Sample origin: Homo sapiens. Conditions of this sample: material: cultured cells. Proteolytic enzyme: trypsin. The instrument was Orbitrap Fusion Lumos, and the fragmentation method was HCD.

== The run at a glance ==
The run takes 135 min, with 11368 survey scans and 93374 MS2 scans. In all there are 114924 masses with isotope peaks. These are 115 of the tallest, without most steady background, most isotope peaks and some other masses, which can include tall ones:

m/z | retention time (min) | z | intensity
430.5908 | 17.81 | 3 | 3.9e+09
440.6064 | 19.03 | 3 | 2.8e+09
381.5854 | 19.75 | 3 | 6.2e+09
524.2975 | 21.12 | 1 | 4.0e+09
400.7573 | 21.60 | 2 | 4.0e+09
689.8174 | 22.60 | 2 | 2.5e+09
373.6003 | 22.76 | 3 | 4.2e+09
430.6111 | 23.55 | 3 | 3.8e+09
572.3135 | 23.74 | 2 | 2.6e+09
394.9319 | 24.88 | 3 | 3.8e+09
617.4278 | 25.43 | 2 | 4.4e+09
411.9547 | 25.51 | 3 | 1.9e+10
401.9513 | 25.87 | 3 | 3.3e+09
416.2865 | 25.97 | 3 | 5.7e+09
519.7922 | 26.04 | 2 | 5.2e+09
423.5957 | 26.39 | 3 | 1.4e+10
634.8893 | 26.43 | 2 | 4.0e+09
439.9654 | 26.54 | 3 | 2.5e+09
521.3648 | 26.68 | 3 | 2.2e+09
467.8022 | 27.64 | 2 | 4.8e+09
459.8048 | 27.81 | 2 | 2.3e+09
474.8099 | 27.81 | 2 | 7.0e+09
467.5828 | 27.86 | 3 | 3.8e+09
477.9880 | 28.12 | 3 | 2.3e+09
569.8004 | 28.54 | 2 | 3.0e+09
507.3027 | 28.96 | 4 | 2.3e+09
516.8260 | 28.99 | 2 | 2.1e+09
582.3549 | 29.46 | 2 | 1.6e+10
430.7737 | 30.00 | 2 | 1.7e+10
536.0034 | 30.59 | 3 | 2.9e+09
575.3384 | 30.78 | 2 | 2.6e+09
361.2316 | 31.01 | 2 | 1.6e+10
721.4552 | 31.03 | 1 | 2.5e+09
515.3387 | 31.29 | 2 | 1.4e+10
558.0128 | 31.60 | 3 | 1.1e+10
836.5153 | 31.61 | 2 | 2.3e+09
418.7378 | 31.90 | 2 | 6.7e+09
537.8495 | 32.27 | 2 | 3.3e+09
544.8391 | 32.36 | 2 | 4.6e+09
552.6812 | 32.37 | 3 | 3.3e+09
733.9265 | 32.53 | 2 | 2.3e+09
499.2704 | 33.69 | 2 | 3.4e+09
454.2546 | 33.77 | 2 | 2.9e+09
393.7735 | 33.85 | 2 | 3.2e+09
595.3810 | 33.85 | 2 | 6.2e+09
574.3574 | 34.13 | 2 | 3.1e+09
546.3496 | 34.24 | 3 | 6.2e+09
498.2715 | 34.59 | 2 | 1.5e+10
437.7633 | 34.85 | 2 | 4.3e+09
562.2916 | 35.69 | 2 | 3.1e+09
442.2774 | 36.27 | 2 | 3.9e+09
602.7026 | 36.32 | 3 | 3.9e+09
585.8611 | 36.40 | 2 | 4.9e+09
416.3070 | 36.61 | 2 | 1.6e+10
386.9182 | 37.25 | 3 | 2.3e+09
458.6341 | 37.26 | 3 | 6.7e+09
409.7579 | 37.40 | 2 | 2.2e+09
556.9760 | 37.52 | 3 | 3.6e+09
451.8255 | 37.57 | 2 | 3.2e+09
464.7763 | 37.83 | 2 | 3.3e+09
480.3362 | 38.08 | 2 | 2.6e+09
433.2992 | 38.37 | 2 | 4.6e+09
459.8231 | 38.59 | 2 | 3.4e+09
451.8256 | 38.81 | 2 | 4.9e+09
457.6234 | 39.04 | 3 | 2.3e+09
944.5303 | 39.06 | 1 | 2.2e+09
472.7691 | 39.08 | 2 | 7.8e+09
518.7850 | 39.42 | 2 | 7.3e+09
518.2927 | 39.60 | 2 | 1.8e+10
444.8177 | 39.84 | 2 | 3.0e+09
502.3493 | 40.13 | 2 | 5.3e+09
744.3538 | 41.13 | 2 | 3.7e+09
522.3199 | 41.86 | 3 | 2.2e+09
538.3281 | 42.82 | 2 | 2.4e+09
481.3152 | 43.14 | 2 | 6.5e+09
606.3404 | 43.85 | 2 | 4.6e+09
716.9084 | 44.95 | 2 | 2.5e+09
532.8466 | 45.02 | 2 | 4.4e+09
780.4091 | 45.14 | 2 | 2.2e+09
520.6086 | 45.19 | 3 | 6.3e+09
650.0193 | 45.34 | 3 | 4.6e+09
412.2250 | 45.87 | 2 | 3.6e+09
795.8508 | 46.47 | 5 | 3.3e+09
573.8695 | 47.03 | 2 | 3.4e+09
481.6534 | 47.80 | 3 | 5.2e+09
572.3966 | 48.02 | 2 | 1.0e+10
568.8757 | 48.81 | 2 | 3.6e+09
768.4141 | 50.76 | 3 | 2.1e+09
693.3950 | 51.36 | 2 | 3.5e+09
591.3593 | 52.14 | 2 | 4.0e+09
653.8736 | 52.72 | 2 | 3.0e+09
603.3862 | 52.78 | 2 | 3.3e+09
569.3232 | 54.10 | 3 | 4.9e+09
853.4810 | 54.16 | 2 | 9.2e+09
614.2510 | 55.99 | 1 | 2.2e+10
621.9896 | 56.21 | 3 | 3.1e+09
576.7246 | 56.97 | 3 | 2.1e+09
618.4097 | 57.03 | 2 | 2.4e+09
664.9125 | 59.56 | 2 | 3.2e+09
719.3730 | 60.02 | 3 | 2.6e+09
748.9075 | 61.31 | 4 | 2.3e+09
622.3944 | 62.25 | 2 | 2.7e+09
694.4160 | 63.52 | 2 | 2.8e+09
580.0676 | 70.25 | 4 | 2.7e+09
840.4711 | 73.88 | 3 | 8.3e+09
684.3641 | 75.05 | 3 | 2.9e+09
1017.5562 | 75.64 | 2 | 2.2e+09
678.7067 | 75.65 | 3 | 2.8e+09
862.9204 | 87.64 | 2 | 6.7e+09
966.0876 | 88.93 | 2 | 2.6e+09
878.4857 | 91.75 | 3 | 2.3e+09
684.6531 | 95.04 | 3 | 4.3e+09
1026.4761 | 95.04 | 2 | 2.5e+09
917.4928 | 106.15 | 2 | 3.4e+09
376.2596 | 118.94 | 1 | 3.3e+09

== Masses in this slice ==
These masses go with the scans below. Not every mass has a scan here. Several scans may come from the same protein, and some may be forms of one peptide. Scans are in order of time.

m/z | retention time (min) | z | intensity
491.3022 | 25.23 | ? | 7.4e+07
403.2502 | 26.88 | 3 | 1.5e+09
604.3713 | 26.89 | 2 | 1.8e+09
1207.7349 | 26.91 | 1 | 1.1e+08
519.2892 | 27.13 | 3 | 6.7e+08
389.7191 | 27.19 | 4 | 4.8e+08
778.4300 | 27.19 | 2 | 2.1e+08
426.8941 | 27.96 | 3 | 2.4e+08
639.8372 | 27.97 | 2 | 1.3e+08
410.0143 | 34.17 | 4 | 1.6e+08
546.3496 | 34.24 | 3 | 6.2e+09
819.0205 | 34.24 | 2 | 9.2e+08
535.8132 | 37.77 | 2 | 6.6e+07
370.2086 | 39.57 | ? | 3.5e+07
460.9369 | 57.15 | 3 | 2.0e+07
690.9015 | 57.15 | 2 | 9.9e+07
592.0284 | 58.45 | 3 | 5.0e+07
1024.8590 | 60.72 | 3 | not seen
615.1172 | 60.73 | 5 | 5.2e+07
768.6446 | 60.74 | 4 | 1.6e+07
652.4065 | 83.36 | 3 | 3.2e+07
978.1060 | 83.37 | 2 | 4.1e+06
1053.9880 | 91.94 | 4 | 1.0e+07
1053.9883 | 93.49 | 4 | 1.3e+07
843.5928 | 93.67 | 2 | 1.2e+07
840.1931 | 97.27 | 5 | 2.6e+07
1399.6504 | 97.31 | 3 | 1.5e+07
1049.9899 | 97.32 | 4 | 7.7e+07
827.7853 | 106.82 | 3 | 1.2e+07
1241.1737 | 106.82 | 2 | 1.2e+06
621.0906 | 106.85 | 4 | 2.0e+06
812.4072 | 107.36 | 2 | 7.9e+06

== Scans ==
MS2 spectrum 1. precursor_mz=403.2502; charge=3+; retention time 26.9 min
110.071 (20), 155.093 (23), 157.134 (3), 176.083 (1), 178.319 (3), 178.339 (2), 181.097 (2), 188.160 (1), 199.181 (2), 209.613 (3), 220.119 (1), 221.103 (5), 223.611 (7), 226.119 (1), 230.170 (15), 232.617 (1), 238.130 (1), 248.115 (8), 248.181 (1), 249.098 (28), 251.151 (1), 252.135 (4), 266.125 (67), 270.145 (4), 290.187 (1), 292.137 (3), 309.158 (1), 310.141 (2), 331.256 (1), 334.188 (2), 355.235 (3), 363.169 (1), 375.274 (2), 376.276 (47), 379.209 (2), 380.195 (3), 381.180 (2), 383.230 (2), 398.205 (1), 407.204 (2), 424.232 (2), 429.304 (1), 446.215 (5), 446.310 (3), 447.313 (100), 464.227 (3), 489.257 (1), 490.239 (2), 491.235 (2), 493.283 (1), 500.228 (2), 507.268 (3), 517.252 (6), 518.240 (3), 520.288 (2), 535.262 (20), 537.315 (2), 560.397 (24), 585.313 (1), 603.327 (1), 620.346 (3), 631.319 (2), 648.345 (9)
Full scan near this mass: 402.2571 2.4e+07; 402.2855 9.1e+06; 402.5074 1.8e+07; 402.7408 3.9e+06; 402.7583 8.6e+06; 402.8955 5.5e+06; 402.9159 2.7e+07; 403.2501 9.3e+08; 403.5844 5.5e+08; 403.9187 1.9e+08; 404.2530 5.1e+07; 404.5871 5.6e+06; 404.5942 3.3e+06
First choice: HQPTAIIAK(tmt) - 99%
Peak annotations: y1+ (376.276), y2+ (447.313), y3+ (560.397), b2+ (266.125), b4+ (464.227), b4++ (232.617), b5+ (535.262), b6+ (648.345), y2-H2O+ (429.304), b2-H2O+ (248.115), b2-NH3+ (249.098), b4-H2O+ (446.215), b4-H2O++ (223.611), b5-H2O+ (517.252), b5-NH3+ (518.240), b6-NH3+ (631.319), a2+ (238.130), a5+ (507.268), internal QP (226.119), internal PTA-H2O (252.135), internal PTA (270.145), internal PTAI (383.230), internal QPTA (398.205), H immonium (110.071), cleaved tag (230.170)

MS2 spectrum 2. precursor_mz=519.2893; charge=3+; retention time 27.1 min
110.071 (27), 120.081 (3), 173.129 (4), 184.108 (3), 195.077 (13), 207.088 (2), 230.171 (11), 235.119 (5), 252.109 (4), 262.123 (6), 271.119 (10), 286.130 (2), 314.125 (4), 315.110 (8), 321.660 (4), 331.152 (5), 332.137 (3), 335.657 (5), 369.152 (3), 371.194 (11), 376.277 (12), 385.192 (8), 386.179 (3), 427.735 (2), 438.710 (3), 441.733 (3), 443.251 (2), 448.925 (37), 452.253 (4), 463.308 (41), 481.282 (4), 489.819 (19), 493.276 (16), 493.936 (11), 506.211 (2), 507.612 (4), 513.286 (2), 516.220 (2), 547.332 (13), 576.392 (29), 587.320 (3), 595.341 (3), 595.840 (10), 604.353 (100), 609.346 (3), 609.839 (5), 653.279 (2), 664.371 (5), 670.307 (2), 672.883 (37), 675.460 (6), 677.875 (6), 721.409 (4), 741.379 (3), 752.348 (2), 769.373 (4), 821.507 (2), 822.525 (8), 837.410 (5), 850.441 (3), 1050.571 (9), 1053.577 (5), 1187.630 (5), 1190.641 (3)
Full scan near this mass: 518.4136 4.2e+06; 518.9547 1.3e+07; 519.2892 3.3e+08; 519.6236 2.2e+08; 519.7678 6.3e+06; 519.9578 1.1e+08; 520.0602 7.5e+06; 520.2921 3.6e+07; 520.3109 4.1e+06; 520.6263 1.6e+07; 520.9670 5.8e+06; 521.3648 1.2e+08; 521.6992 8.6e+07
First choice: NPHNDRFVLSK(tmt) - 99%
Peak annotations: y1+ (376.277), y2+ (463.308), y3+ (576.392), y4+ (675.460), y5+ (822.525), y6++ (489.819), y7++ (547.332), y8++ (604.353), y9++ (672.883), y9+++ (448.925), y10++ (721.409), y8-NH3++ (595.840), y9-NH3++ (664.371), b2-NH3+ (195.077), b3-H2O+ (331.152), b3-NH3+ (332.137), a2+ (184.108), precursor-H2O+++ (513.286), internal PH (235.119), internal HN (252.109), internal NDR (386.179), H immonium (110.071), F immonium (120.081), cleaved tag (230.171)

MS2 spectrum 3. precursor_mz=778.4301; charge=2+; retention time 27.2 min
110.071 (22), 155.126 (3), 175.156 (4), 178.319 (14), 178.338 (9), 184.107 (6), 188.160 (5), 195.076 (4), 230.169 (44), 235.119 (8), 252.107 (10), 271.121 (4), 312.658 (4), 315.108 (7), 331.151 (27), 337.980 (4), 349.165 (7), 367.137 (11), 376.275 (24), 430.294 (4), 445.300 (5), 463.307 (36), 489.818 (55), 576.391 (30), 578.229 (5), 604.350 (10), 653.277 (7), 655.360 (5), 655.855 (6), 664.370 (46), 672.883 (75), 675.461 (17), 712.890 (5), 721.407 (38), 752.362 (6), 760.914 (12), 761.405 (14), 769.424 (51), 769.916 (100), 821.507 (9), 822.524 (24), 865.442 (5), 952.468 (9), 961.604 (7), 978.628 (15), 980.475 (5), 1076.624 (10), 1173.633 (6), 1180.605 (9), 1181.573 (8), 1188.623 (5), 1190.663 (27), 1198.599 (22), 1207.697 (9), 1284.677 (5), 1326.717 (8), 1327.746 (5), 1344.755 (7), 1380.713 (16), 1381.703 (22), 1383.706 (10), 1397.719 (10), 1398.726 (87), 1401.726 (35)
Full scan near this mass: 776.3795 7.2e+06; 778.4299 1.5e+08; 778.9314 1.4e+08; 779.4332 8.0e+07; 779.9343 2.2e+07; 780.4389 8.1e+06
The same neutral mass as scan 2, at another charge and at about the same time. Shared peaks include that scan's y2+, y3+, y4+, y5+, y6++, y8++, y9++ and y10++.
First choice: NPHNDRFVLSK(tmt) - 99%
Peak annotations: y1+ (376.275), y2+ (463.307), y3+ (576.391), y4+ (675.461), y5+ (822.524), y6+ (978.628), y6++ (489.818), y8+ (1207.697), y8++ (604.350), y9+ (1344.755), y9++ (672.883), y10++ (721.407), b3+ (349.165), b5+ (578.229), b8+ (980.475), y2-H2O+ (445.300), y6-NH3+ (961.604), y7-NH3+ (1076.624), y8-NH3+ (1190.663), y9-NH3++ (664.370), y10-NH3++ (712.890), b2-NH3+ (195.076), b3-H2O+ (331.151), a2+ (184.107), a8+ (952.468), precursor-H2O++ (769.424), precursor-NH3++ (769.916), internal PH (235.119), internal HN (252.107), internal HND (367.137), H immonium (110.071), cleaved tag (230.169)

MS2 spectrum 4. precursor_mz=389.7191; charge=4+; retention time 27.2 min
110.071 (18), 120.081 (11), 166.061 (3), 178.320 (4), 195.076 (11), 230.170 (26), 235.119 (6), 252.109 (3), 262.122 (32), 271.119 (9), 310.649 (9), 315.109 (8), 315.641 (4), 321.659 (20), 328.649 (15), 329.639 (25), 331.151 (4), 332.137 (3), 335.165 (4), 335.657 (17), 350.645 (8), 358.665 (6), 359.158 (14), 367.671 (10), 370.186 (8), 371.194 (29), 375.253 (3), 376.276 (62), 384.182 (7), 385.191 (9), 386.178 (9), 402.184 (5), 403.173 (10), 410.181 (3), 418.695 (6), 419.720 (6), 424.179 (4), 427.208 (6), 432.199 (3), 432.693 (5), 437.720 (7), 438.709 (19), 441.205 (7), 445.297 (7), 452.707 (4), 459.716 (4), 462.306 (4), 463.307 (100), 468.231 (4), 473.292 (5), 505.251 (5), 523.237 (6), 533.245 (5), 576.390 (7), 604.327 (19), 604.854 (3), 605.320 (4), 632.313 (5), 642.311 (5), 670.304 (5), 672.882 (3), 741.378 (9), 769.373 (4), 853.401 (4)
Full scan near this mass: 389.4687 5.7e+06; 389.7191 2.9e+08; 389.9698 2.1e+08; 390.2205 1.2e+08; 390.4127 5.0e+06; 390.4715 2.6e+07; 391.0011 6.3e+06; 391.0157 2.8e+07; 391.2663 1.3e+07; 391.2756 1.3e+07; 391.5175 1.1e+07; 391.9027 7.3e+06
Same neutral mass as scan 2, in a different charge state and at about the same time. The peaks in common include that scan's y1+, y2+, y3+ and y9++.
First choice: NPHNDRFVLSK(tmt) - 99%
Peak annotations: y1+ (376.276), y2+ (463.307), y3+ (576.390), y9++ (672.882), b6++ (367.671), b7++ (441.205), y2-H2O+ (445.297), b2-NH3+ (195.076), b3-H2O+ (331.151), b3-NH3+ (332.137), b6-H2O++ (358.665), b6-NH3++ (359.158), b7-H2O++ (432.199), b7-NH3++ (432.693), internal NDR (386.178), internal HNDR (523.237), internal NDRF (533.245), H immonium (110.071), F immonium (120.081), cleaved tag (230.170)

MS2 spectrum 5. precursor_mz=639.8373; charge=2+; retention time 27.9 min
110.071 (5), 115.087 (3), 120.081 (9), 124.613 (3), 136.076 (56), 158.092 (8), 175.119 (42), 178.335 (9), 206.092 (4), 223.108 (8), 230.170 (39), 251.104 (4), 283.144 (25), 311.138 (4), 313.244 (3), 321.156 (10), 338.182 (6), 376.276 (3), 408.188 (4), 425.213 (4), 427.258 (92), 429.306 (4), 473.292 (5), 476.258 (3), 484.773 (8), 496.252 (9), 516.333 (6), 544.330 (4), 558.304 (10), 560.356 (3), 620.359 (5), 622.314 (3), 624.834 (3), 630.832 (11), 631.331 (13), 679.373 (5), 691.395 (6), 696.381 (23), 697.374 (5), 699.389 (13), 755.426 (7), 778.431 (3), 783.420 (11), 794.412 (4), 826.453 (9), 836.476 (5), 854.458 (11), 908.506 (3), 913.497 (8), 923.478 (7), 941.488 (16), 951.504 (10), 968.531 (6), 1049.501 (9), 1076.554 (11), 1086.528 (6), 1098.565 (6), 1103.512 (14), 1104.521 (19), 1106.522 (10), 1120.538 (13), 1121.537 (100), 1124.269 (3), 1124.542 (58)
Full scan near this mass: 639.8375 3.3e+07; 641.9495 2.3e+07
First choice: YFDK(tmt)ASYR - 99%
Peak annotations: y1+ (175.119), y2+ (338.182), y3+ (425.213), y4+ (496.252), y5++ (427.258), y6+ (968.531), y6++ (484.773), y7++ (558.304), b2+ (311.138), b4+ (783.420), b5+ (854.458), b6+ (941.488), y1-NH3+ (158.092), y2-NH3+ (321.156), y3-NH3+ (408.188), y5-NH3+ (836.476), y6-NH3+ (951.504), y6-NH3++ (476.258), y7-NH3+ (1098.565), b6-H2O+ (923.478), a2+ (283.144), a4+ (755.426), a6+ (913.497), precursor-H2O++ (630.832), internal SY-CO (223.108), internal SY (251.104), internal DK(tmt) (473.292), internal K(tmt)AS (516.333), internal DK(tmt)A (544.330), internal FDK(tmt) (620.359), internal FDK(tmt)A (691.395), F immonium (120.081), Y immonium (136.076), cleaved tag (230.170), precursor-H2O++ iso1 (631.331)

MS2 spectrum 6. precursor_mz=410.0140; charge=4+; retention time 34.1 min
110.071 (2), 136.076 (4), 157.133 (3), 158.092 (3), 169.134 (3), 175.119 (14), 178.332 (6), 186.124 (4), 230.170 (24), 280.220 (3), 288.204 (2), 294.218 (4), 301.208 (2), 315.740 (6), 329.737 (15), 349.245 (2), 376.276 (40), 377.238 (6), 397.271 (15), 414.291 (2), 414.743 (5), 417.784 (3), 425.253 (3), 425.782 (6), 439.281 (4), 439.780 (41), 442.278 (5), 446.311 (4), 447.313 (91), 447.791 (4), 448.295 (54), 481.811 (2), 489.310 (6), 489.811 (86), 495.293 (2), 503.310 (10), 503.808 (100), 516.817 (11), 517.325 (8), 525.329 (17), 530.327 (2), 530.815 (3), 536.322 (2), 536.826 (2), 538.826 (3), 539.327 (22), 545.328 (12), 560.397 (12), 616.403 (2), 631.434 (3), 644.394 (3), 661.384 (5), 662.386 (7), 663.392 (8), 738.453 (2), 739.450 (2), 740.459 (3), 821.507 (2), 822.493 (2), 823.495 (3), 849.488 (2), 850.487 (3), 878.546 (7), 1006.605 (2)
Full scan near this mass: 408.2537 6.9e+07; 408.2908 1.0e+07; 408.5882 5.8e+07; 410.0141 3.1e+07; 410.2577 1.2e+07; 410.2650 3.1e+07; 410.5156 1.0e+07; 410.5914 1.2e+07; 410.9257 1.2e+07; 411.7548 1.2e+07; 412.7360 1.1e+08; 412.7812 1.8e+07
First choice: (tmt)-K(tmt)AYGQALAK(tmt) - 99%
Peak annotations: y1+ (376.276), y2+ (447.313), y3+ (560.397), y4+ (631.434), b1++ (294.218), b2++ (329.737), b4+ (878.546), b4++ (439.780), b5+ (1006.605), b5++ (503.808), b6++ (539.327), b5-NH3++ (495.293), b6-H2O++ (530.327), b6-NH3++ (530.815), Y immonium (136.076), cleaved tag (230.170)

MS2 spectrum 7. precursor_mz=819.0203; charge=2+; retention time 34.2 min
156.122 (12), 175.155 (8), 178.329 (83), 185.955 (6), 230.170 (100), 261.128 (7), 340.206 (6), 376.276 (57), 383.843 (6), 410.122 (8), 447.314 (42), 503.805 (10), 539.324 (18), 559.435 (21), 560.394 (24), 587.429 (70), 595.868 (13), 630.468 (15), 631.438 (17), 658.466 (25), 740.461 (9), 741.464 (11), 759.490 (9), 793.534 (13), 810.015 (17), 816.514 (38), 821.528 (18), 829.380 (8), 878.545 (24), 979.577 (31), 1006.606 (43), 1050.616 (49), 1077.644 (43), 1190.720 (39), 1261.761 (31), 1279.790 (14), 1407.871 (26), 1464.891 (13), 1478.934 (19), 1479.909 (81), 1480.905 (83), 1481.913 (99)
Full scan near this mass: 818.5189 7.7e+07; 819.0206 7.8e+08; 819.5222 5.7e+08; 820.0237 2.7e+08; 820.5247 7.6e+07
The same neutral mass as scan 6, at another charge and at about the same time. The peaks in common include scan 6's b4+, b5+, b5++, b6++, y1+, y2+, y3+ and y4+.
First choice: (tmt)-K(tmt)AYGQALAK(tmt) - 99%
Peak annotations: y1+ (376.276), y2+ (447.314), y3+ (560.394), y4+ (631.438), y5+ (759.490), y6+ (816.514), y7+ (979.577), y8+ (1050.616), b1+ (587.429), b2+ (658.466), b3+ (821.528), b4+ (878.545), b5+ (1006.606), b5++ (503.805), b6+ (1077.644), b6++ (539.324), b7+ (1190.720), b7++ (595.868), b8+ (1261.761), a1+ (559.435), a2+ (630.468), a3+ (793.534), precursor-H2O++ (810.015), cleaved tag (230.170)

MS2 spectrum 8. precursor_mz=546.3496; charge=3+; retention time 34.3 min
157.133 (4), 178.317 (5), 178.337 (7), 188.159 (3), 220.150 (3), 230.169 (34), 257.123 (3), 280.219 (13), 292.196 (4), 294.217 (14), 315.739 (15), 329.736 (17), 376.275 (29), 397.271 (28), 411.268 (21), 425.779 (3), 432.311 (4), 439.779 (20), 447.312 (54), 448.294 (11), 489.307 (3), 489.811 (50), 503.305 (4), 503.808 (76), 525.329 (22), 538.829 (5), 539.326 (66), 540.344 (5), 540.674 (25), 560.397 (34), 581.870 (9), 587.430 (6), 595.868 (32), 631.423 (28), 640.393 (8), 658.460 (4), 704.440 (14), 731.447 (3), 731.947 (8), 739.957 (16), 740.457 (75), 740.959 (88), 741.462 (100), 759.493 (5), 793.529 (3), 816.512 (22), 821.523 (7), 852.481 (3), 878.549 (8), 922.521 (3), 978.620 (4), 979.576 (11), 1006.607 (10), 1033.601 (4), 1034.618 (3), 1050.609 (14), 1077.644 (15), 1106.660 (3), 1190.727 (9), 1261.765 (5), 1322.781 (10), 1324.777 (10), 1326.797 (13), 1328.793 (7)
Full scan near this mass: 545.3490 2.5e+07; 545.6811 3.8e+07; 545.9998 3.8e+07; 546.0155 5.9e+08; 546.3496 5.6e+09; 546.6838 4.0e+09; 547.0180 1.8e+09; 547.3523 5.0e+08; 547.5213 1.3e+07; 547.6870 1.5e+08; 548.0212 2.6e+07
The same neutral mass as scan 6, in a different charge state and at about the same time. Recurring here: scan 6's b4+, b4++, b5+, b5++, b6++, y1+, y2+ and y3+.
First choice: (tmt)-K(tmt)AYGQALAK(tmt) - 99%
Peak annotations: y1+ (376.275), y2+ (447.312), y3+ (560.397), y5+ (759.493), y6+ (816.512), y7+ (979.576), y8+ (1050.609), b1+ (587.430), b1++ (294.217), b2+ (658.460), b2++ (329.736), b3+ (821.523), b3++ (411.268), b4+ (878.549), b4++ (439.779), b5+ (1006.607), b5++ (503.808), b6+ (1077.644), b6++ (539.326), b7+ (1190.727), b7++ (595.868), b8+ (1261.765), a3+ (793.529), precursor-H2O+++ (540.344), precursor-NH3+++ (540.674), internal GQA (257.123), cleaved tag (230.169)

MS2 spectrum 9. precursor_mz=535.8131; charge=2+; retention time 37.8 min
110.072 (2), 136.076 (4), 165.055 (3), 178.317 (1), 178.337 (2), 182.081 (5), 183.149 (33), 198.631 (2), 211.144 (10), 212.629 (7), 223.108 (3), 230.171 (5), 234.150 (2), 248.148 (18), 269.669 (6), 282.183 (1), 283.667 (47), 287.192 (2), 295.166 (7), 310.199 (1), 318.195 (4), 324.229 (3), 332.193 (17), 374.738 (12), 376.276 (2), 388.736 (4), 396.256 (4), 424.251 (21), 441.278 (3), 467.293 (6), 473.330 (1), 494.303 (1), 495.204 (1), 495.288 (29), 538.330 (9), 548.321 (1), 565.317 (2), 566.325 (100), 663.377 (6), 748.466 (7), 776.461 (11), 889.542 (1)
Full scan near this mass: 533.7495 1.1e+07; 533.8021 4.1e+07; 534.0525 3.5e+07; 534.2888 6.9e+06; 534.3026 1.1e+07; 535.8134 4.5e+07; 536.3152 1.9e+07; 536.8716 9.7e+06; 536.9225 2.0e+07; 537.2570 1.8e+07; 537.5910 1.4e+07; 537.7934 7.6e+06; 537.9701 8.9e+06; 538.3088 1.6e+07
First choice: (tmt)-GHAAPILY - 99%
Peak annotations: y1+ (182.081), y2+ (295.166), b1+ (287.192), b2+ (424.251), b3+ (495.288), b4+ (566.325), b4++ (283.667), b5+ (663.377), b5++ (332.193), b6+ (776.461), b6++ (388.736), b7+ (889.542), a2+ (396.256), a3+ (467.293), a4+ (538.330), a6+ (748.466), internal PI-CO (183.149), internal PI (211.144), internal API (282.183), internal PIL (324.229), H immonium (110.072), Y immonium (136.076), cleaved tag (230.171)

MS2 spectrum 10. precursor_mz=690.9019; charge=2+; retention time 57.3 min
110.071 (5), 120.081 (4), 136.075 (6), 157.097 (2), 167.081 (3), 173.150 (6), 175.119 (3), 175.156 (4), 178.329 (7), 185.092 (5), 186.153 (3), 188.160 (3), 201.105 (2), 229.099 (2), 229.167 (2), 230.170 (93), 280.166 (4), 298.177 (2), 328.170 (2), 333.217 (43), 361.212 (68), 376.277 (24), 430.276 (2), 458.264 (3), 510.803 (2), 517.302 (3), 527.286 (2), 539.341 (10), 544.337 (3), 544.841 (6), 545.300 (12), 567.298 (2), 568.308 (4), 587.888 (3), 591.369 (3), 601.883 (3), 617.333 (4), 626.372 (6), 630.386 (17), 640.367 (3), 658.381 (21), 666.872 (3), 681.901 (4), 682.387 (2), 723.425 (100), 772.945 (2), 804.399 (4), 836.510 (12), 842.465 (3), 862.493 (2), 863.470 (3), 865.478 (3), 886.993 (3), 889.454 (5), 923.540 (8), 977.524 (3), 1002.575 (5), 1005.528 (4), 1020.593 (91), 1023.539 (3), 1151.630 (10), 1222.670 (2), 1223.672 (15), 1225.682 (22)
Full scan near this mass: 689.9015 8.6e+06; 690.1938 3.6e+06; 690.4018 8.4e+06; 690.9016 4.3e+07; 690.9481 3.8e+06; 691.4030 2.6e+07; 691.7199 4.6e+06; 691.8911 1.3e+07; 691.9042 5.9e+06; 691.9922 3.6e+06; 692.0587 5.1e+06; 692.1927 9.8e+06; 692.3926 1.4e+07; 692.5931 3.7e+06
First choice: (tmt)-MPSLPSYK(tmt) - 99%
Peak annotations: y1+ (376.277), y2+ (539.341), y3+ (626.372), y4+ (723.425), y5+ (836.510), y6+ (923.540), y7+ (1020.593), y7++ (510.803), b1+ (361.212), b2+ (458.264), b3+ (545.300), b4+ (658.381), b6+ (842.465), b7+ (1005.528), y7-H2O+ (1002.575), b3-H2O+ (527.286), b4-H2O+ (640.367), a1+ (333.217), a3+ (517.302), a4+ (630.386), precursor-H2O++ (681.901), precursor-NH3++ (682.387), internal PS-CO (157.097), internal PS-H2O (167.081), internal PS (185.092), internal PSL-H2O (280.166), internal PSL (298.177), Y immonium (136.075), cleaved tag (230.170)

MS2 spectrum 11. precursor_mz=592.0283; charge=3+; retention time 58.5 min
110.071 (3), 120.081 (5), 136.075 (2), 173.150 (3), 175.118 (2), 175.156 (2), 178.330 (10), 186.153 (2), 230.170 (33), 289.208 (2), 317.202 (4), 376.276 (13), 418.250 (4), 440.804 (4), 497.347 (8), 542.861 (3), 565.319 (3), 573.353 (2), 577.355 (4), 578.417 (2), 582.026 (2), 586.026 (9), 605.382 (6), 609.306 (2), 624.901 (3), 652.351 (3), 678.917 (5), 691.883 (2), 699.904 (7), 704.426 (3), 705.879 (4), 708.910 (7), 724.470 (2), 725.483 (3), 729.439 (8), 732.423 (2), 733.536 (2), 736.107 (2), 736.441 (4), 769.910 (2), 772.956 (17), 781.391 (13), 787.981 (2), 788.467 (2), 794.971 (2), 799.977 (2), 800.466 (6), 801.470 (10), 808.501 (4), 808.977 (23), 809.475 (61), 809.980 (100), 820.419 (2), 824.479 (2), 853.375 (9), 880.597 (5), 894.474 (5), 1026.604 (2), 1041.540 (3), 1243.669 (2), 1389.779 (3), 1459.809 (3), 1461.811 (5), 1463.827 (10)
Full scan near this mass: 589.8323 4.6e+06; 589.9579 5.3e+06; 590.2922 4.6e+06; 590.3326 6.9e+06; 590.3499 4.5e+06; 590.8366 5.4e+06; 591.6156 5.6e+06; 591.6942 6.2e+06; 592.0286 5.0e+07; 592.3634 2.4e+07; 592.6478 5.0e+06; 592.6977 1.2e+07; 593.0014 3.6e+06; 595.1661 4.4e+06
First choice: (tmt)-STFSEIFK(tmt)K(tmt) - 99%
Peak annotations: y1+ (376.276), y2+ (733.536), y3+ (880.597), y3++ (440.804), y4++ (497.347), y6++ (605.382), y7++ (678.917), y8++ (729.439), b1+ (317.202), b2+ (418.250), b3+ (565.319), b4+ (652.351), b5+ (781.391), b6+ (894.474), b7+ (1041.540), b8++ (699.904), a1+ (289.208), precursor-H2O+++ (586.026), F immonium (120.081), cleaved tag (230.170)

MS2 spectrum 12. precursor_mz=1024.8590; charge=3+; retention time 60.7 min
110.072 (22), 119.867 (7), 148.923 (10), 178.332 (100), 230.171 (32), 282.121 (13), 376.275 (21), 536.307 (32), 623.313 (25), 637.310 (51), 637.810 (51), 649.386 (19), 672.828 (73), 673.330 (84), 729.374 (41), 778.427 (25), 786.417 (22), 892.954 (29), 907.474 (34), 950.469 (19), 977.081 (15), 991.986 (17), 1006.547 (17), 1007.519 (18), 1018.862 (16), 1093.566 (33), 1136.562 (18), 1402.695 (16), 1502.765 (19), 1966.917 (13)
First choice: (tmt)-RC(cam)EAFGWHAIIVDGHSVEELC(cam)K(tmt) isolated at M+1 - 99%
Peak annotations: y1+ (376.275), y2+ (536.307), y3+ (649.386), y4+ (778.427), y5+ (907.474), y6+ (1006.547), y7+ (1093.566), y10+ (1402.695), b6+ (950.469), b7+ (1136.562), b8++ (637.310), b9++ (672.828), b10++ (729.374), b13++ (892.954), precursor-NH3+++ (1018.862), internal GHS (282.121), H immonium (110.072), cleaved tag (230.171), b8++ iso1 (637.810), b9++ iso1 (673.330)

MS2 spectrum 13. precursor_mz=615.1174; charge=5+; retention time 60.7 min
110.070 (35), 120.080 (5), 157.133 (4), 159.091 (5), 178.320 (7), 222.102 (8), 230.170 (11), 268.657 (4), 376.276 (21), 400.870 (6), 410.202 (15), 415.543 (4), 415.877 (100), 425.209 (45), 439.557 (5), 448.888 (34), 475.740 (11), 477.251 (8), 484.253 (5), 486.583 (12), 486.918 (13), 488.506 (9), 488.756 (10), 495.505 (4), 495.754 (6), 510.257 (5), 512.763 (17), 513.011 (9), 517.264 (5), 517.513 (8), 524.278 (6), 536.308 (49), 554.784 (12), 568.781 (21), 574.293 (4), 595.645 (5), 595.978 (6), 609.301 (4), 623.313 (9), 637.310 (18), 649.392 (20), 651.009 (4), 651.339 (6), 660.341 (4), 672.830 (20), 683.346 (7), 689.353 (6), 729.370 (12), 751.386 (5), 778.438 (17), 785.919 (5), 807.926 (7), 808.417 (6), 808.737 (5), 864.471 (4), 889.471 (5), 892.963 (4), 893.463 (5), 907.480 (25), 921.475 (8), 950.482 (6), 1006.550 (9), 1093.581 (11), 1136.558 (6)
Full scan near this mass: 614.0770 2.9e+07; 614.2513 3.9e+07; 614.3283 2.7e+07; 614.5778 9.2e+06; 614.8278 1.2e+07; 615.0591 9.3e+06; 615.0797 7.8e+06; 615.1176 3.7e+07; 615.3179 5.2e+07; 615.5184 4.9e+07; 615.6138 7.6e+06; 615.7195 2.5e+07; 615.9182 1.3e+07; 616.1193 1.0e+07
First choice: (tmt)-RC(cam)EAFGWHAIIVDGHSVEELC(cam)K(tmt) - 99%
Peak annotations: y1+ (376.276), y2+ (536.308), y2++ (268.657), y3+ (649.392), y4+ (778.438), y5+ (907.480), y6+ (1006.550), y7+ (1093.581), y11++ (751.386), y12++ (807.926), y13++ (864.471), b5+ (893.463), b6+ (950.482), b6++ (475.740), b7+ (1136.558), b7++ (568.781), b8++ (637.310), b8+++ (425.209), b9++ (672.830), b9+++ (448.888), b10++ (729.370), b10+++ (486.583), b11++ (785.919), b11+++ (524.278), b13++ (892.963), b13+++ (595.645), b14++ (921.475), b15+++ (660.341), b16+++ (689.353), y5-H2O+ (889.471), H immonium (110.070), F immonium (120.080), W immonium (159.091), cleaved tag (230.170), b10+++ iso1 (486.918), b13+++ iso1 (595.978)

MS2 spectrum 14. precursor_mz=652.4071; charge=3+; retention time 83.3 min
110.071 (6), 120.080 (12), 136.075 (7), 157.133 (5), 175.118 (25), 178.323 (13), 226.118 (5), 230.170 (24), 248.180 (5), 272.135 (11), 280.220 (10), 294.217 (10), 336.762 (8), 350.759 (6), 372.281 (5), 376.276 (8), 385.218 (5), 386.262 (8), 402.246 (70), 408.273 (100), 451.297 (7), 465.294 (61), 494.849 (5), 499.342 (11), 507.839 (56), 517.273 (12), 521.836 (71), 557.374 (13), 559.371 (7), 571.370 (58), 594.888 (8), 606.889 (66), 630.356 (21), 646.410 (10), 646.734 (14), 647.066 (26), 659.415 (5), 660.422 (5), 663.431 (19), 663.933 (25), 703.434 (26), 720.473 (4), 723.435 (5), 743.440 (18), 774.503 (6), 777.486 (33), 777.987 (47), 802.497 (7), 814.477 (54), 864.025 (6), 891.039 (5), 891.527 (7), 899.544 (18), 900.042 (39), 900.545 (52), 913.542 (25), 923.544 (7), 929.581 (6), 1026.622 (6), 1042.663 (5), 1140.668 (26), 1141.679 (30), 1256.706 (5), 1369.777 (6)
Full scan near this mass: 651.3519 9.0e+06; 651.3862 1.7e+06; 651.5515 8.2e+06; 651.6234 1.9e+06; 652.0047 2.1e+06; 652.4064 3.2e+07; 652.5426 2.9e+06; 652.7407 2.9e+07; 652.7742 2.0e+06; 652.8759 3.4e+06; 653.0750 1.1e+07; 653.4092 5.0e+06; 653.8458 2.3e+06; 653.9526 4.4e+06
First choice: (tmt)-K(tmt)LDNLVAILDINR - 99%
Peak annotations: y1+ (175.118), y3+ (402.246), y4+ (517.273), y5+ (630.356), y6+ (743.440), y7+ (814.477), y8+ (913.542), y9+ (1026.622), y10+ (1140.668), b1++ (294.217), b2++ (350.759), b3++ (408.273), b4+ (929.581), b4++ (465.294), b5+ (1042.663), b5++ (521.836), b6++ (571.370), b7++ (606.889), b8++ (663.431), b10++ (777.486), y2-NH3+ (272.135), y3-NH3+ (385.218), precursor-NH3+++ (646.734), cleaved tag (230.170), precursor-NH3+++ iso1 (647.066), b8++ iso1 (663.933), b10++ iso1 (777.987), y10+ iso1 (1141.679)

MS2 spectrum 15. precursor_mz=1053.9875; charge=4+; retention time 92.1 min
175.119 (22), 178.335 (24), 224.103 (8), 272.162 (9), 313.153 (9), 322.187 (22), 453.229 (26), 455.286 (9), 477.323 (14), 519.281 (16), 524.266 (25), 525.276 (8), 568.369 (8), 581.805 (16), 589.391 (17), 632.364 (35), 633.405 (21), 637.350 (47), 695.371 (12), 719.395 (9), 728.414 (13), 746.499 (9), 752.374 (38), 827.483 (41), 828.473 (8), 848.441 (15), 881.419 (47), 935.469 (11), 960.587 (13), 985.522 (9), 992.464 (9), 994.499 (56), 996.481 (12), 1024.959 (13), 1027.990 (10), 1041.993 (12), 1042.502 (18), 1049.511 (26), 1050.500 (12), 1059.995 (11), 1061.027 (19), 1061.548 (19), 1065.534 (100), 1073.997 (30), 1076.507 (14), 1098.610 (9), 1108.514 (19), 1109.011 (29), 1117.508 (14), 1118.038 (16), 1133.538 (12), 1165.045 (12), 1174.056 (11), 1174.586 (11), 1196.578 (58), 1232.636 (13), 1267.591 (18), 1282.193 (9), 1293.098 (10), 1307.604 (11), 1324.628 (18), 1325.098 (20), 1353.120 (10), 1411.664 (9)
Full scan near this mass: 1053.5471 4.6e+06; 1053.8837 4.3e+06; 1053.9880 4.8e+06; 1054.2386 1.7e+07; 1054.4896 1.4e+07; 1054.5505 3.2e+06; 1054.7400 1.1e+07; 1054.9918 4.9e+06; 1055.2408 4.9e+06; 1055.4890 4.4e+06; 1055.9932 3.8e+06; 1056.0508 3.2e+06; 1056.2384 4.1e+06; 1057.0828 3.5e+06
First choice: (tmt)-M(ox)AAISESNINLC(cam)GSHC(cam)GVSIGEDGPSQMALEDLAMFR - 99%
Peak annotations: y1+ (175.119), y2+ (322.187), y3+ (453.229), y4+ (524.266), y5+ (637.350), y6+ (752.374), y7+ (881.419), y8+ (994.499), y9+ (1065.534), y10+ (1196.578), y11+ (1324.628), y12+ (1411.664), b3+ (519.281), b4+ (632.364), b5+ (719.395), b6+ (848.441), b7+ (935.469), b8+ (1049.511), b18++ (1073.997), b19++ (1117.508), b20++ (1174.056), b24++ (1353.120), y11-NH3+ (1307.604), b4-CH4SO+ (568.369), b19-H2O++ (1108.514), b19-NH3++ (1109.011), b20-H2O++ (1165.045), internal AIS (272.162), internal PSQ (313.153)

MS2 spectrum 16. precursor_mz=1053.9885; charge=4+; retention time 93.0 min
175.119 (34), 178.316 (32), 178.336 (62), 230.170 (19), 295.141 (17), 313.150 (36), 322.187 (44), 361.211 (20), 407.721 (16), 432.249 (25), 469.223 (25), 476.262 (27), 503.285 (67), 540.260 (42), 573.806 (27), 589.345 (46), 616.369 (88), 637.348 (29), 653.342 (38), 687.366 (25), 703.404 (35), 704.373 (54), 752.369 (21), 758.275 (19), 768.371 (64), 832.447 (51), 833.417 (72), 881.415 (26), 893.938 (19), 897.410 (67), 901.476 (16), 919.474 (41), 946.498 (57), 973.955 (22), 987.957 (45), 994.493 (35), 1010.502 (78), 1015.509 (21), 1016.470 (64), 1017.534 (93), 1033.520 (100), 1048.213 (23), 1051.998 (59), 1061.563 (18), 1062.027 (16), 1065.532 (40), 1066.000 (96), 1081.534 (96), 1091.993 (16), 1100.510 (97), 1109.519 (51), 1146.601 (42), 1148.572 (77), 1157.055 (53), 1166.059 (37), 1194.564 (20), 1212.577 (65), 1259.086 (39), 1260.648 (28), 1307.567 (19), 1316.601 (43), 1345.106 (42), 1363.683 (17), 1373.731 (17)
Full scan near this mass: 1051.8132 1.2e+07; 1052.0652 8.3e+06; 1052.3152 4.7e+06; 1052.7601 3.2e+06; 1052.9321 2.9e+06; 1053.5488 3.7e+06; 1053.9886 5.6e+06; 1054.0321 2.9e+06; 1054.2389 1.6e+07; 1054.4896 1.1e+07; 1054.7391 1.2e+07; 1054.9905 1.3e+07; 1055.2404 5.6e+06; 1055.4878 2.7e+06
First choice: (tmt)-MAAISESNINLC(cam)GSHC(cam)GVSIGEDGPSQMALEDLAM(ox)FR - 98%
Peak annotations: y1+ (175.119), y2+ (322.187), y3+ (469.223), y4+ (540.260), y5+ (653.342), y6+ (768.371), y7+ (897.410), y8+ (1010.502), y9+ (1081.534), y10+ (1212.577), b1+ (361.211), b2+ (432.249), b3+ (503.285), b4+ (616.369), b5+ (703.404), b6+ (832.447), b7+ (919.474), b8+ (1033.520), b9+ (1146.601), b10+ (1260.648), b11+ (1373.731), b16++ (987.957), b17++ (1016.470), b18++ (1066.000), b19++ (1109.519), b20++ (1166.059), b21++ (1194.564), b22++ (1259.086), b23++ (1316.601), b24++ (1345.106), y4-CH4SO+ (476.262), y5-CH4SO+ (589.345), y6-CH4SO+ (704.373), y7-CH4SO+ (833.417), y8-CH4SO+ (946.498), y9-CH4SO+ (1017.534), y10-CH4SO+ (1148.572), b8-H2O+ (1015.509), b19-H2O++ (1100.510), b20-H2O++ (1157.055), internal PSQ-H2O (295.141), internal PSQ (313.150), cleaved tag (230.170)

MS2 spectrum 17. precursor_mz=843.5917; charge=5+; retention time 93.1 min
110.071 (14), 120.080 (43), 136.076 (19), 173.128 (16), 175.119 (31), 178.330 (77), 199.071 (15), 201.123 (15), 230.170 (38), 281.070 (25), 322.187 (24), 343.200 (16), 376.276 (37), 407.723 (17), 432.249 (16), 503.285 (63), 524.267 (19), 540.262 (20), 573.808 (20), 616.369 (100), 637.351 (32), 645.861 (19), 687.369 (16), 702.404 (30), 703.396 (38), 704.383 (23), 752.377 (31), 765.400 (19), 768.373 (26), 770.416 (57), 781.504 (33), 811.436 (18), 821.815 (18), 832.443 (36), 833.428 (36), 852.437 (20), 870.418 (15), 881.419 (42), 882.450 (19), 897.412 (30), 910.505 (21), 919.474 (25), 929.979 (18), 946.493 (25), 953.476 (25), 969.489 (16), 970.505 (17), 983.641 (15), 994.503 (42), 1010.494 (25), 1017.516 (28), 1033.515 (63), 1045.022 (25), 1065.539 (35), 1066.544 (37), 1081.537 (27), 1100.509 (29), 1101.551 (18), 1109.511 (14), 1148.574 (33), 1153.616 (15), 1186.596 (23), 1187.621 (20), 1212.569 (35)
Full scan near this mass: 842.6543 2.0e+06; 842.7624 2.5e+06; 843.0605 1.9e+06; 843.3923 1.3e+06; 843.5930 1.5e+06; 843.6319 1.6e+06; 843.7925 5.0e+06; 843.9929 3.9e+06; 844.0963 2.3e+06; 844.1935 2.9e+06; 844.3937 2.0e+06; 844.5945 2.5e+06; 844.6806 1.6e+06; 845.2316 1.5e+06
First choice: (tmt)-MAAISESNINLC(cam)GSHC(cam)GVSIGEDGPSQM(ox)ALEDLAMFR isolated at M+1 - 80%; (tmt)-MAAISESNINLC(cam)GSHC(cam)GVSIGEDGPSQMALEDLAM(ox)FR isolated at M+1 - 5%
Positional isomers that this scan does not fully resolve.
Peak annotations (first sequence): y1+ (175.119), y2+ (322.187), y4+ (524.267), y5+ (637.351), y6+ (752.377), y7+ (881.419), y8+ (994.503), y9+ (1065.539), y10+ (1212.569), b2+ (432.249), b3+ (503.285), b4+ (616.369), b5+ (703.396), b6+ (832.443), b7+ (919.474), b8+ (1033.515), b19++ (1109.511), y10-CH4SO+ (1148.574), b19-H2O++ (1100.509), internal IS-CO (173.128), internal IS (201.123), internal AAIS (343.200), H immonium (110.071), F immonium (120.080), cleaved tag (230.170), y9+ iso1 (1066.544)

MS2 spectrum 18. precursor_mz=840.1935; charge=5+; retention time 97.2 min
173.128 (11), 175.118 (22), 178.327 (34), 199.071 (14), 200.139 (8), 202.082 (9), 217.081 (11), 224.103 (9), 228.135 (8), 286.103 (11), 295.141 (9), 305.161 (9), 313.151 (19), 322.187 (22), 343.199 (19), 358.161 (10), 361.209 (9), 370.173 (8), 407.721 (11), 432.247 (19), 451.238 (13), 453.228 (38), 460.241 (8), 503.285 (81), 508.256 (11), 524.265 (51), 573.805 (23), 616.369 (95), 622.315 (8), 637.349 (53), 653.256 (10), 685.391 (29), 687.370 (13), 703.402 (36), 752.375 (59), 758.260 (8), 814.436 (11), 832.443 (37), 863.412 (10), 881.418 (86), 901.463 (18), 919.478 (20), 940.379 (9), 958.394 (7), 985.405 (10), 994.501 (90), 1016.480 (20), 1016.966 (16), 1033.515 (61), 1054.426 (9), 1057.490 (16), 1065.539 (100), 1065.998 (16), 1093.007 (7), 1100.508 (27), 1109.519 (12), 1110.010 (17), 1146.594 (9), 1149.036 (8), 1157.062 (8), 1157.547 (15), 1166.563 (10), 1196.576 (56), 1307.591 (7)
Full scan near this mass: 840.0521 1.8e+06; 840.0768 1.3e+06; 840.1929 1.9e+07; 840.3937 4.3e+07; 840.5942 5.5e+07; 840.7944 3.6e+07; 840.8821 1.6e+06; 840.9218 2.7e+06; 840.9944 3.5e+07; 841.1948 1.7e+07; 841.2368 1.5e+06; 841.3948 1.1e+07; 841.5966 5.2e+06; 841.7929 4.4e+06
Against scan 15, this peptide measures about 15.99 Da lighter. Recurring here: scan 15's y3+, y4+, y5+, y6+, y7+, y8+, y9+ and y10+. Moved by the same mass: scan 15's b3+ to 503.285, b4+ to 616.369, b5+ to 703.402, b6+ to 832.443, b7+ to 919.478.
First choice: (tmt)-MAAISESNINLC(cam)GSHC(cam)GVSIGEDGPSQMALEDLAMFR - 99%
Peak annotations: y1+ (175.118), y2+ (322.187), y3+ (453.228), y4+ (524.265), y5+ (637.349), y6+ (752.375), y7+ (881.418), y8+ (994.501), y9+ (1065.539), y10+ (1196.576), b1+ (361.209), b2+ (432.247), b3+ (503.285), b4+ (616.369), b5+ (703.402), b6+ (832.443), b7+ (919.478), b8+ (1033.515), b9+ (1146.594), b18++ (1065.998), b19++ (1109.519), y2-NH3+ (305.161), y7-H2O+ (863.412), b5-H2O+ (685.391), b6-H2O+ (814.436), b7-H2O+ (901.463), b18-NH3++ (1057.490), b19-H2O++ (1100.508), b20-H2O++ (1157.062), b20-NH3++ (1157.547), internal SE-H2O (199.071), internal NI-CO (200.139), internal SN (202.082), internal SE (217.081), internal NI (228.135), internal PSQ-H2O (295.141), internal PSQ (313.151), internal AAIS (343.199), internal LED (358.161), internal GPSQ (370.173)

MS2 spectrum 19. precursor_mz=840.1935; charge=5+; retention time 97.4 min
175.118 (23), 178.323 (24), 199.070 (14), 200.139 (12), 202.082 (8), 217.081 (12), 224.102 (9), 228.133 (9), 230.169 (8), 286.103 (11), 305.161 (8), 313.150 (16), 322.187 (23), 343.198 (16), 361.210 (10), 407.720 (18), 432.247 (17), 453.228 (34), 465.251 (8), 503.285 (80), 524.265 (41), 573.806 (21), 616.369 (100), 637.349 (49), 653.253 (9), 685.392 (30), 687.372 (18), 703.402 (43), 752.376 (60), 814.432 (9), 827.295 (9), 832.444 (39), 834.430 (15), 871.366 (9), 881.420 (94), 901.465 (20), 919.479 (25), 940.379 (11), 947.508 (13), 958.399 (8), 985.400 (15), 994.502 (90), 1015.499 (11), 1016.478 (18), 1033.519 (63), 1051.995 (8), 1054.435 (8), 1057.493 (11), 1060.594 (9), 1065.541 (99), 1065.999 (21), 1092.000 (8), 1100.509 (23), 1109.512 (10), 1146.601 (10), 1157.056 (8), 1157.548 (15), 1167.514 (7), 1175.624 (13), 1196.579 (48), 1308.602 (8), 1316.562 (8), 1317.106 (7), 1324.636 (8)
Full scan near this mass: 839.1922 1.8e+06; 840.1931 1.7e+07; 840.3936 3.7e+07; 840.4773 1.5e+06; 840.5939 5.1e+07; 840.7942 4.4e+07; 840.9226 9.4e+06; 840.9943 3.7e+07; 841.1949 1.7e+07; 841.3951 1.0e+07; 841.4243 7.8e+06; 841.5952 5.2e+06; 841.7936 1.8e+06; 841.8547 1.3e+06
Same precursor as scan 18 and at about the same time. Shared peaks include scan 18's y3+, y4+, y5+, y6+, y7+, y8+, y9+ and y10+.
First choice: (tmt)-MAAISESNINLC(cam)GSHC(cam)GVSIGEDGPSQMALEDLAMFR - 99%
Peak annotations: y1+ (175.118), y2+ (322.187), y3+ (453.228), y4+ (524.265), y5+ (637.349), y6+ (752.376), y7+ (881.420), y8+ (994.502), y9+ (1065.541), y10+ (1196.579), y11+ (1324.636), b1+ (361.210), b2+ (432.247), b3+ (503.285), b4+ (616.369), b5+ (703.402), b6+ (832.444), b7+ (919.479), b8+ (1033.519), b9+ (1146.601), b18++ (1065.999), b19++ (1109.512), y2-NH3+ (305.161), b5-H2O+ (685.392), b6-H2O+ (814.432), b7-H2O+ (901.465), b8-H2O+ (1015.499), b18-NH3++ (1057.493), b19-H2O++ (1100.509), b20-H2O++ (1157.056), b20-NH3++ (1157.548), internal SE-H2O (199.070), internal NI-CO (200.139), internal SN (202.082), internal SE (217.081), internal NI (228.133), internal PSQ (313.150), internal AAIS (343.198), cleaved tag (230.169)

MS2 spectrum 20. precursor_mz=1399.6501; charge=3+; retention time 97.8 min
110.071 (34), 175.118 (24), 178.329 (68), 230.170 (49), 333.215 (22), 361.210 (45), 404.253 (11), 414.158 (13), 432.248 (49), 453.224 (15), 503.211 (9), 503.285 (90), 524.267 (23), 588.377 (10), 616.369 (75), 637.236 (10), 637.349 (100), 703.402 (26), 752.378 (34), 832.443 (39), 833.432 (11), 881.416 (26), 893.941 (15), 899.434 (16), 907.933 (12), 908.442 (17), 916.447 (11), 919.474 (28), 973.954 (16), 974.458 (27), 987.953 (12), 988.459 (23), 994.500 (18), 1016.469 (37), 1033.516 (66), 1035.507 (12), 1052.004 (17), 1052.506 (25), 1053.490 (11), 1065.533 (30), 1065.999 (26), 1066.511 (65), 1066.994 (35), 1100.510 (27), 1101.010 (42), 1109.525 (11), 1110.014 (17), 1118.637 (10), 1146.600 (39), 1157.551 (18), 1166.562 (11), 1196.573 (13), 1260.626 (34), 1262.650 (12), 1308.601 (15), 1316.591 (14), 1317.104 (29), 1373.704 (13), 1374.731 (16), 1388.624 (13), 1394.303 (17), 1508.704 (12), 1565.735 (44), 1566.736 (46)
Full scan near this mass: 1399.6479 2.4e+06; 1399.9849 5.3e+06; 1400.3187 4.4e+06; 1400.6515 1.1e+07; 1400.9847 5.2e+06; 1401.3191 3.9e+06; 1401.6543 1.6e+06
Same neutral mass as scan 18, in a different charge state. The peaks in common include that scan's y3+, y4+, y5+, y6+, y7+, y8+, y9+ and y10+.
First choice: (tmt)-MAAISESNINLC(cam)GSHC(cam)GVSIGEDGPSQMALEDLAMFR - 99%
Peak annotations: y1+ (175.118), y3+ (453.224), y4+ (524.267), y5+ (637.349), y6+ (752.378), y7+ (881.416), y8+ (994.500), y9+ (1065.533), y10+ (1196.573), y13+ (1508.704), y14+ (1565.735), b1+ (361.210), b2+ (432.248), b3+ (503.285), b4+ (616.369), b5+ (703.402), b6+ (832.443), b7+ (919.474), b8+ (1033.516), b9+ (1146.600), b10+ (1260.626), b11+ (1373.704), b15++ (907.933), b16++ (987.953), b17++ (1016.469), b18++ (1065.999), b19++ (1109.525), b23++ (1316.591), b15-NH3++ (899.434), b19-H2O++ (1100.510), b19-NH3++ (1101.010), b20-NH3++ (1157.551), a1+ (333.215), a2+ (404.253), a4+ (588.377), H immonium (110.071), cleaved tag (230.170), b15++ iso1 (908.442), b16++ iso1 (988.459), b23++ iso1 (1317.104), y14+ iso1 (1566.736)

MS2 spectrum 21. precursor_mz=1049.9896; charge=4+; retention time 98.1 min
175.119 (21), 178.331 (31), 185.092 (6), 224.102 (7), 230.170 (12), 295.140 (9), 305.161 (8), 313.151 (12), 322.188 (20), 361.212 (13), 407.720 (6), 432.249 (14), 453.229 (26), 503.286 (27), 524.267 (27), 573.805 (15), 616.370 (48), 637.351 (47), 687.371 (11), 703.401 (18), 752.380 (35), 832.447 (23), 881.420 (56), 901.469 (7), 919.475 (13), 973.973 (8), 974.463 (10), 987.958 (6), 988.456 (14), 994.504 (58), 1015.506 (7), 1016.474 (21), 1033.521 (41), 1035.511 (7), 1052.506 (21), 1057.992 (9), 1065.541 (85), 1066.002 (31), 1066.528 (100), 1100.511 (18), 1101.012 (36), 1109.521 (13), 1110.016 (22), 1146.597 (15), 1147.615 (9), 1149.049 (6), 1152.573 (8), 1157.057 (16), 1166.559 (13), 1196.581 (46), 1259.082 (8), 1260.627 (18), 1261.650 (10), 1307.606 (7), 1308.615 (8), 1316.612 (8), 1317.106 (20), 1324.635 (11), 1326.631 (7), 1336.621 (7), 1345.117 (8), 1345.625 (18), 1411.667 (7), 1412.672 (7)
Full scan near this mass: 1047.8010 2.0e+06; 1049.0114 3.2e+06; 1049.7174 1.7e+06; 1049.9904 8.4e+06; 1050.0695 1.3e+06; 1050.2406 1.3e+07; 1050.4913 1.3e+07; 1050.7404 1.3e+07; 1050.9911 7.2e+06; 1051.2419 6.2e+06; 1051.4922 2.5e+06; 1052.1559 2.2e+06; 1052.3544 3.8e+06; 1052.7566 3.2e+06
Same neutral mass as scan 20, in a different charge state and at about the same time. The peaks in common include scan 20's y3+, y4+, y5+, y6+, y7+, y8+, y9+ and y10+.
First choice: (tmt)-MAAISESNINLC(cam)GSHC(cam)GVSIGEDGPSQMALEDLAMFR - 99%
Peak annotations: y1+ (175.119), y2+ (322.188), y3+ (453.229), y4+ (524.267), y5+ (637.351), y6+ (752.380), y7+ (881.420), y8+ (994.504), y9+ (1065.541), y10+ (1196.581), y11+ (1324.635), y12+ (1411.667), b1+ (361.212), b2+ (432.249), b3+ (503.286), b4+ (616.370), b5+ (703.401), b6+ (832.447), b7+ (919.475), b8+ (1033.521), b9+ (1146.597), b16++ (987.958), b17++ (1016.474), b18++ (1066.002), b19++ (1109.521), b22++ (1259.082), b23++ (1316.612), b24++ (1345.117), y2-NH3+ (305.161), y11-NH3+ (1307.606), b7-H2O+ (901.469), b8-H2O+ (1015.506), b19-H2O++ (1100.511), b19-NH3++ (1101.012), b20-H2O++ (1157.057), internal PS (185.092), internal PSQ-H2O (295.140), internal PSQ (313.151), cleaved tag (230.170), b16++ iso1 (988.456), b19++ iso1 (1110.016), y11-NH3+ iso1 (1308.615), b23++ iso1 (1317.106), b24++ iso1 (1345.625), y12+ iso1 (1412.672)

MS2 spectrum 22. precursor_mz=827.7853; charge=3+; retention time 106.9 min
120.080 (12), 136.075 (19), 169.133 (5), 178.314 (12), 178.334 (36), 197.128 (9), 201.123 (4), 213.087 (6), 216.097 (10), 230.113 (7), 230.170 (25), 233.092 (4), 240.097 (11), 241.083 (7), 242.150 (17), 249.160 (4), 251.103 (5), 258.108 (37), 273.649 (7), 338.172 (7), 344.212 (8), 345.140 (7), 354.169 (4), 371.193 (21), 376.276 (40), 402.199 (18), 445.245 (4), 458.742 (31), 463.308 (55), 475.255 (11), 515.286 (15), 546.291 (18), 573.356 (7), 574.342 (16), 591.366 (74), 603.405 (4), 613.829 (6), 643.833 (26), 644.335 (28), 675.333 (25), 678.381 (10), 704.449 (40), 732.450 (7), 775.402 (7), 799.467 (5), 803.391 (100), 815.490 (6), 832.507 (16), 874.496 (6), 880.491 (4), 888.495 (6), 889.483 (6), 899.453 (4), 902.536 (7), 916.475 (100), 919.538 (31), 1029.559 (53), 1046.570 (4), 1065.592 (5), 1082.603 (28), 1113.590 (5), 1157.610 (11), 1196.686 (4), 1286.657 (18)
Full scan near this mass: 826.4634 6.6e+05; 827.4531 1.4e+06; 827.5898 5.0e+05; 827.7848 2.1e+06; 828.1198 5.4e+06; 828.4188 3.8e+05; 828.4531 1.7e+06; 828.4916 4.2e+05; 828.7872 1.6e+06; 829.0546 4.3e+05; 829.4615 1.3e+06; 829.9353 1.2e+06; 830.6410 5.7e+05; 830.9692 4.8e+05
First choice: (tmt)-NMAEQIIQEIYSQIQSK(tmt) - 99%
Peak annotations: y1+ (376.276), y2+ (463.308), y3+ (591.366), y4+ (704.449), y5+ (832.507), y6+ (919.538), y7+ (1082.603), b1+ (344.212), b2+ (475.255), b3+ (546.291), b4+ (675.333), b5+ (803.391), b6+ (916.475), b7+ (1029.559), b8+ (1157.610), b9+ (1286.657), y3-H2O+ (573.356), y3-NH3+ (574.342), b6-NH3+ (899.453), a5+ (775.402), internal SQ (216.097), internal EQ-CO (230.113), internal YS-H2O (233.092), internal EQ-H2O (240.097), internal QI (242.150), internal YS (251.103), internal EQ (258.108), internal EQI (371.193), Y immonium (136.075), cleaved tag (230.170)

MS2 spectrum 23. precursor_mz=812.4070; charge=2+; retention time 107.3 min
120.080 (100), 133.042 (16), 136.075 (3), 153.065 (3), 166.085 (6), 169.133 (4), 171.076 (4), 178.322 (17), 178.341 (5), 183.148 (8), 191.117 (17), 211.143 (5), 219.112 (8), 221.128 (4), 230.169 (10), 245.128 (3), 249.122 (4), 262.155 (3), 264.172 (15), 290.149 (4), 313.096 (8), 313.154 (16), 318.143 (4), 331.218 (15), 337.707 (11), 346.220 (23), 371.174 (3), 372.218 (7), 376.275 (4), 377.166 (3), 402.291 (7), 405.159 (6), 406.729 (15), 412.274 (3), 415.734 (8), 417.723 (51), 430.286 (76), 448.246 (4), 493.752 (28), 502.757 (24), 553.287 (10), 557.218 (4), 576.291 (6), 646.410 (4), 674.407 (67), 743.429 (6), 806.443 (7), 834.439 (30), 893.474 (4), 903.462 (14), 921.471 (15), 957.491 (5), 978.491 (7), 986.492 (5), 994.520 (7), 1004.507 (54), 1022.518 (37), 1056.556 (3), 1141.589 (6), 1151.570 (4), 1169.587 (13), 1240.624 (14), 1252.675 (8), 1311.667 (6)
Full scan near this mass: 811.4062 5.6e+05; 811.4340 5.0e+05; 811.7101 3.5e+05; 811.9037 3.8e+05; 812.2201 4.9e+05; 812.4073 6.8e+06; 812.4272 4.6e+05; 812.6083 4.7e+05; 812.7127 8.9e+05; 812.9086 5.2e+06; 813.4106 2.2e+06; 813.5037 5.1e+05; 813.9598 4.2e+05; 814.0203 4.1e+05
First choice: (tmt)-TVPFC(cam)STFAAFF - 99%
Peak annotations: y1+ (166.085), y2+ (313.154), b1+ (331.218), b2+ (430.286), b4+ (674.407), b5+ (834.439), b6+ (921.471), b7+ (1022.518), b8+ (1169.587), b9+ (1240.624), b10+ (1311.667), b2-H2O+ (412.274), b6-H2O+ (903.462), b7-H2O+ (1004.507), b8-H2O+ (1151.570), a2+ (402.291), a4+ (646.410), a5+ (806.443), a6+ (893.474), a7+ (994.520), a8+ (1141.589), internal FA-CO (191.117), internal FA (219.112), internal TF-CO (221.128), internal PF (245.128), internal TF (249.122), internal FAA (290.149), internal PFC(cam) (405.159), F immonium (120.080), C(cam) immonium (133.042), cleaved tag (230.169)

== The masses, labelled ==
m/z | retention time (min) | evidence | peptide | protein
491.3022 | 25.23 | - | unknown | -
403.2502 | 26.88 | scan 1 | HQPTAIIAK(tmt) | TKT
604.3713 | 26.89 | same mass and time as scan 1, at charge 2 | HQPTAIIAK(tmt) | TKT
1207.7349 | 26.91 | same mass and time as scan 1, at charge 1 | HQPTAIIAK(tmt) | TKT
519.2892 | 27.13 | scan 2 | NPHNDRFVLSK(tmt) | TKT
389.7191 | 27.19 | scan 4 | NPHNDRFVLSK(tmt) | TKT
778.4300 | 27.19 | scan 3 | NPHNDRFVLSK(tmt) | TKT
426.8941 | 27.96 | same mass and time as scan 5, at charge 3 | YFDK(tmt)ASYR | TKT
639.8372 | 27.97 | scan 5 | YFDK(tmt)ASYR | TKT
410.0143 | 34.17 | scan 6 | (tmt)-K(tmt)AYGQALAK(tmt) | TKT
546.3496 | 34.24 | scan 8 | (tmt)-K(tmt)AYGQALAK(tmt) | TKT
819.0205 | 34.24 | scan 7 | (tmt)-K(tmt)AYGQALAK(tmt) | TKT
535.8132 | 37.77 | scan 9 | (tmt)-GHAAPILY | TKT (or a close relative)
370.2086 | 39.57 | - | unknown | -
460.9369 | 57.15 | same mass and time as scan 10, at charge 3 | (tmt)-MPSLPSYK(tmt) | TKT
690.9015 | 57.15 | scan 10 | (tmt)-MPSLPSYK(tmt) | TKT
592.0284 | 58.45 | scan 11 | (tmt)-STFSEIFK(tmt)K(tmt) | TKT
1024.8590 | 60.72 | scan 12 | (tmt)-RC(cam)EAFGWHAIIVDGHSVEELC(cam)K(tmt) isolated at M+1 | TKT
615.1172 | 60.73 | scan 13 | (tmt)-RC(cam)EAFGWHAIIVDGHSVEELC(cam)K(tmt) | TKT
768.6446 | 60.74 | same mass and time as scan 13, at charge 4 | (tmt)-RC(cam)EAFGWHAIIVDGHSVEELC(cam)K(tmt) | TKT
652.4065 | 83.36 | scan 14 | (tmt)-K(tmt)LDNLVAILDINR | TKT
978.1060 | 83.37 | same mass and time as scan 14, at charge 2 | (tmt)-K(tmt)LDNLVAILDINR | TKT
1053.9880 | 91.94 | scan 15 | (tmt)-M(ox)AAISESNINLC(cam)GSHC(cam)GVSIGEDGPSQMALEDLAMFR | TKT
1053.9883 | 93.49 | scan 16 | (tmt)-MAAISESNINLC(cam)GSHC(cam)GVSIGEDGPSQMALEDLAM(ox)FR | TKT
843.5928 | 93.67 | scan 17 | (tmt)-MAAISESNINLC(cam)GSHC(cam)GVSIGEDGPSQM(ox)ALEDLAMFR isolated at M+1 (site uncertain) | TKT
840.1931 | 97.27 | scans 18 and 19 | (tmt)-MAAISESNINLC(cam)GSHC(cam)GVSIGEDGPSQMALEDLAMFR | TKT
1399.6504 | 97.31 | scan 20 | (tmt)-MAAISESNINLC(cam)GSHC(cam)GVSIGEDGPSQMALEDLAMFR | TKT
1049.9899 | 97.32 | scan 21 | (tmt)-MAAISESNINLC(cam)GSHC(cam)GVSIGEDGPSQMALEDLAMFR | TKT
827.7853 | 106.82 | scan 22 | (tmt)-NMAEQIIQEIYSQIQSK(tmt) | TKT
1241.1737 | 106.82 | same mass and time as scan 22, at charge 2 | (tmt)-NMAEQIIQEIYSQIQSK(tmt) | TKT
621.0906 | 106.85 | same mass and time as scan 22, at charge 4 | (tmt)-NMAEQIIQEIYSQIQSK(tmt) | TKT
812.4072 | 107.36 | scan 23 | (tmt)-TVPFC(cam)STFAAFF | TKT

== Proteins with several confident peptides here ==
- Scans 1, 2, 3, 4, 5, 6, 7, 8, 9, 10, 11, 12, 13, 14, 15, 16, 17, 18, 19, 20, 21, 22 and 23: 12 peptides of Transketolase (TKT, P29401). These scans cover residues 65-83, 141-148, 174-186, 205-226, 233-241, 265-281, 303-310, 319-327, 345-353, 382-393 and 402-438 of its 623 residues. 1 of the peptides could also come from a close relative.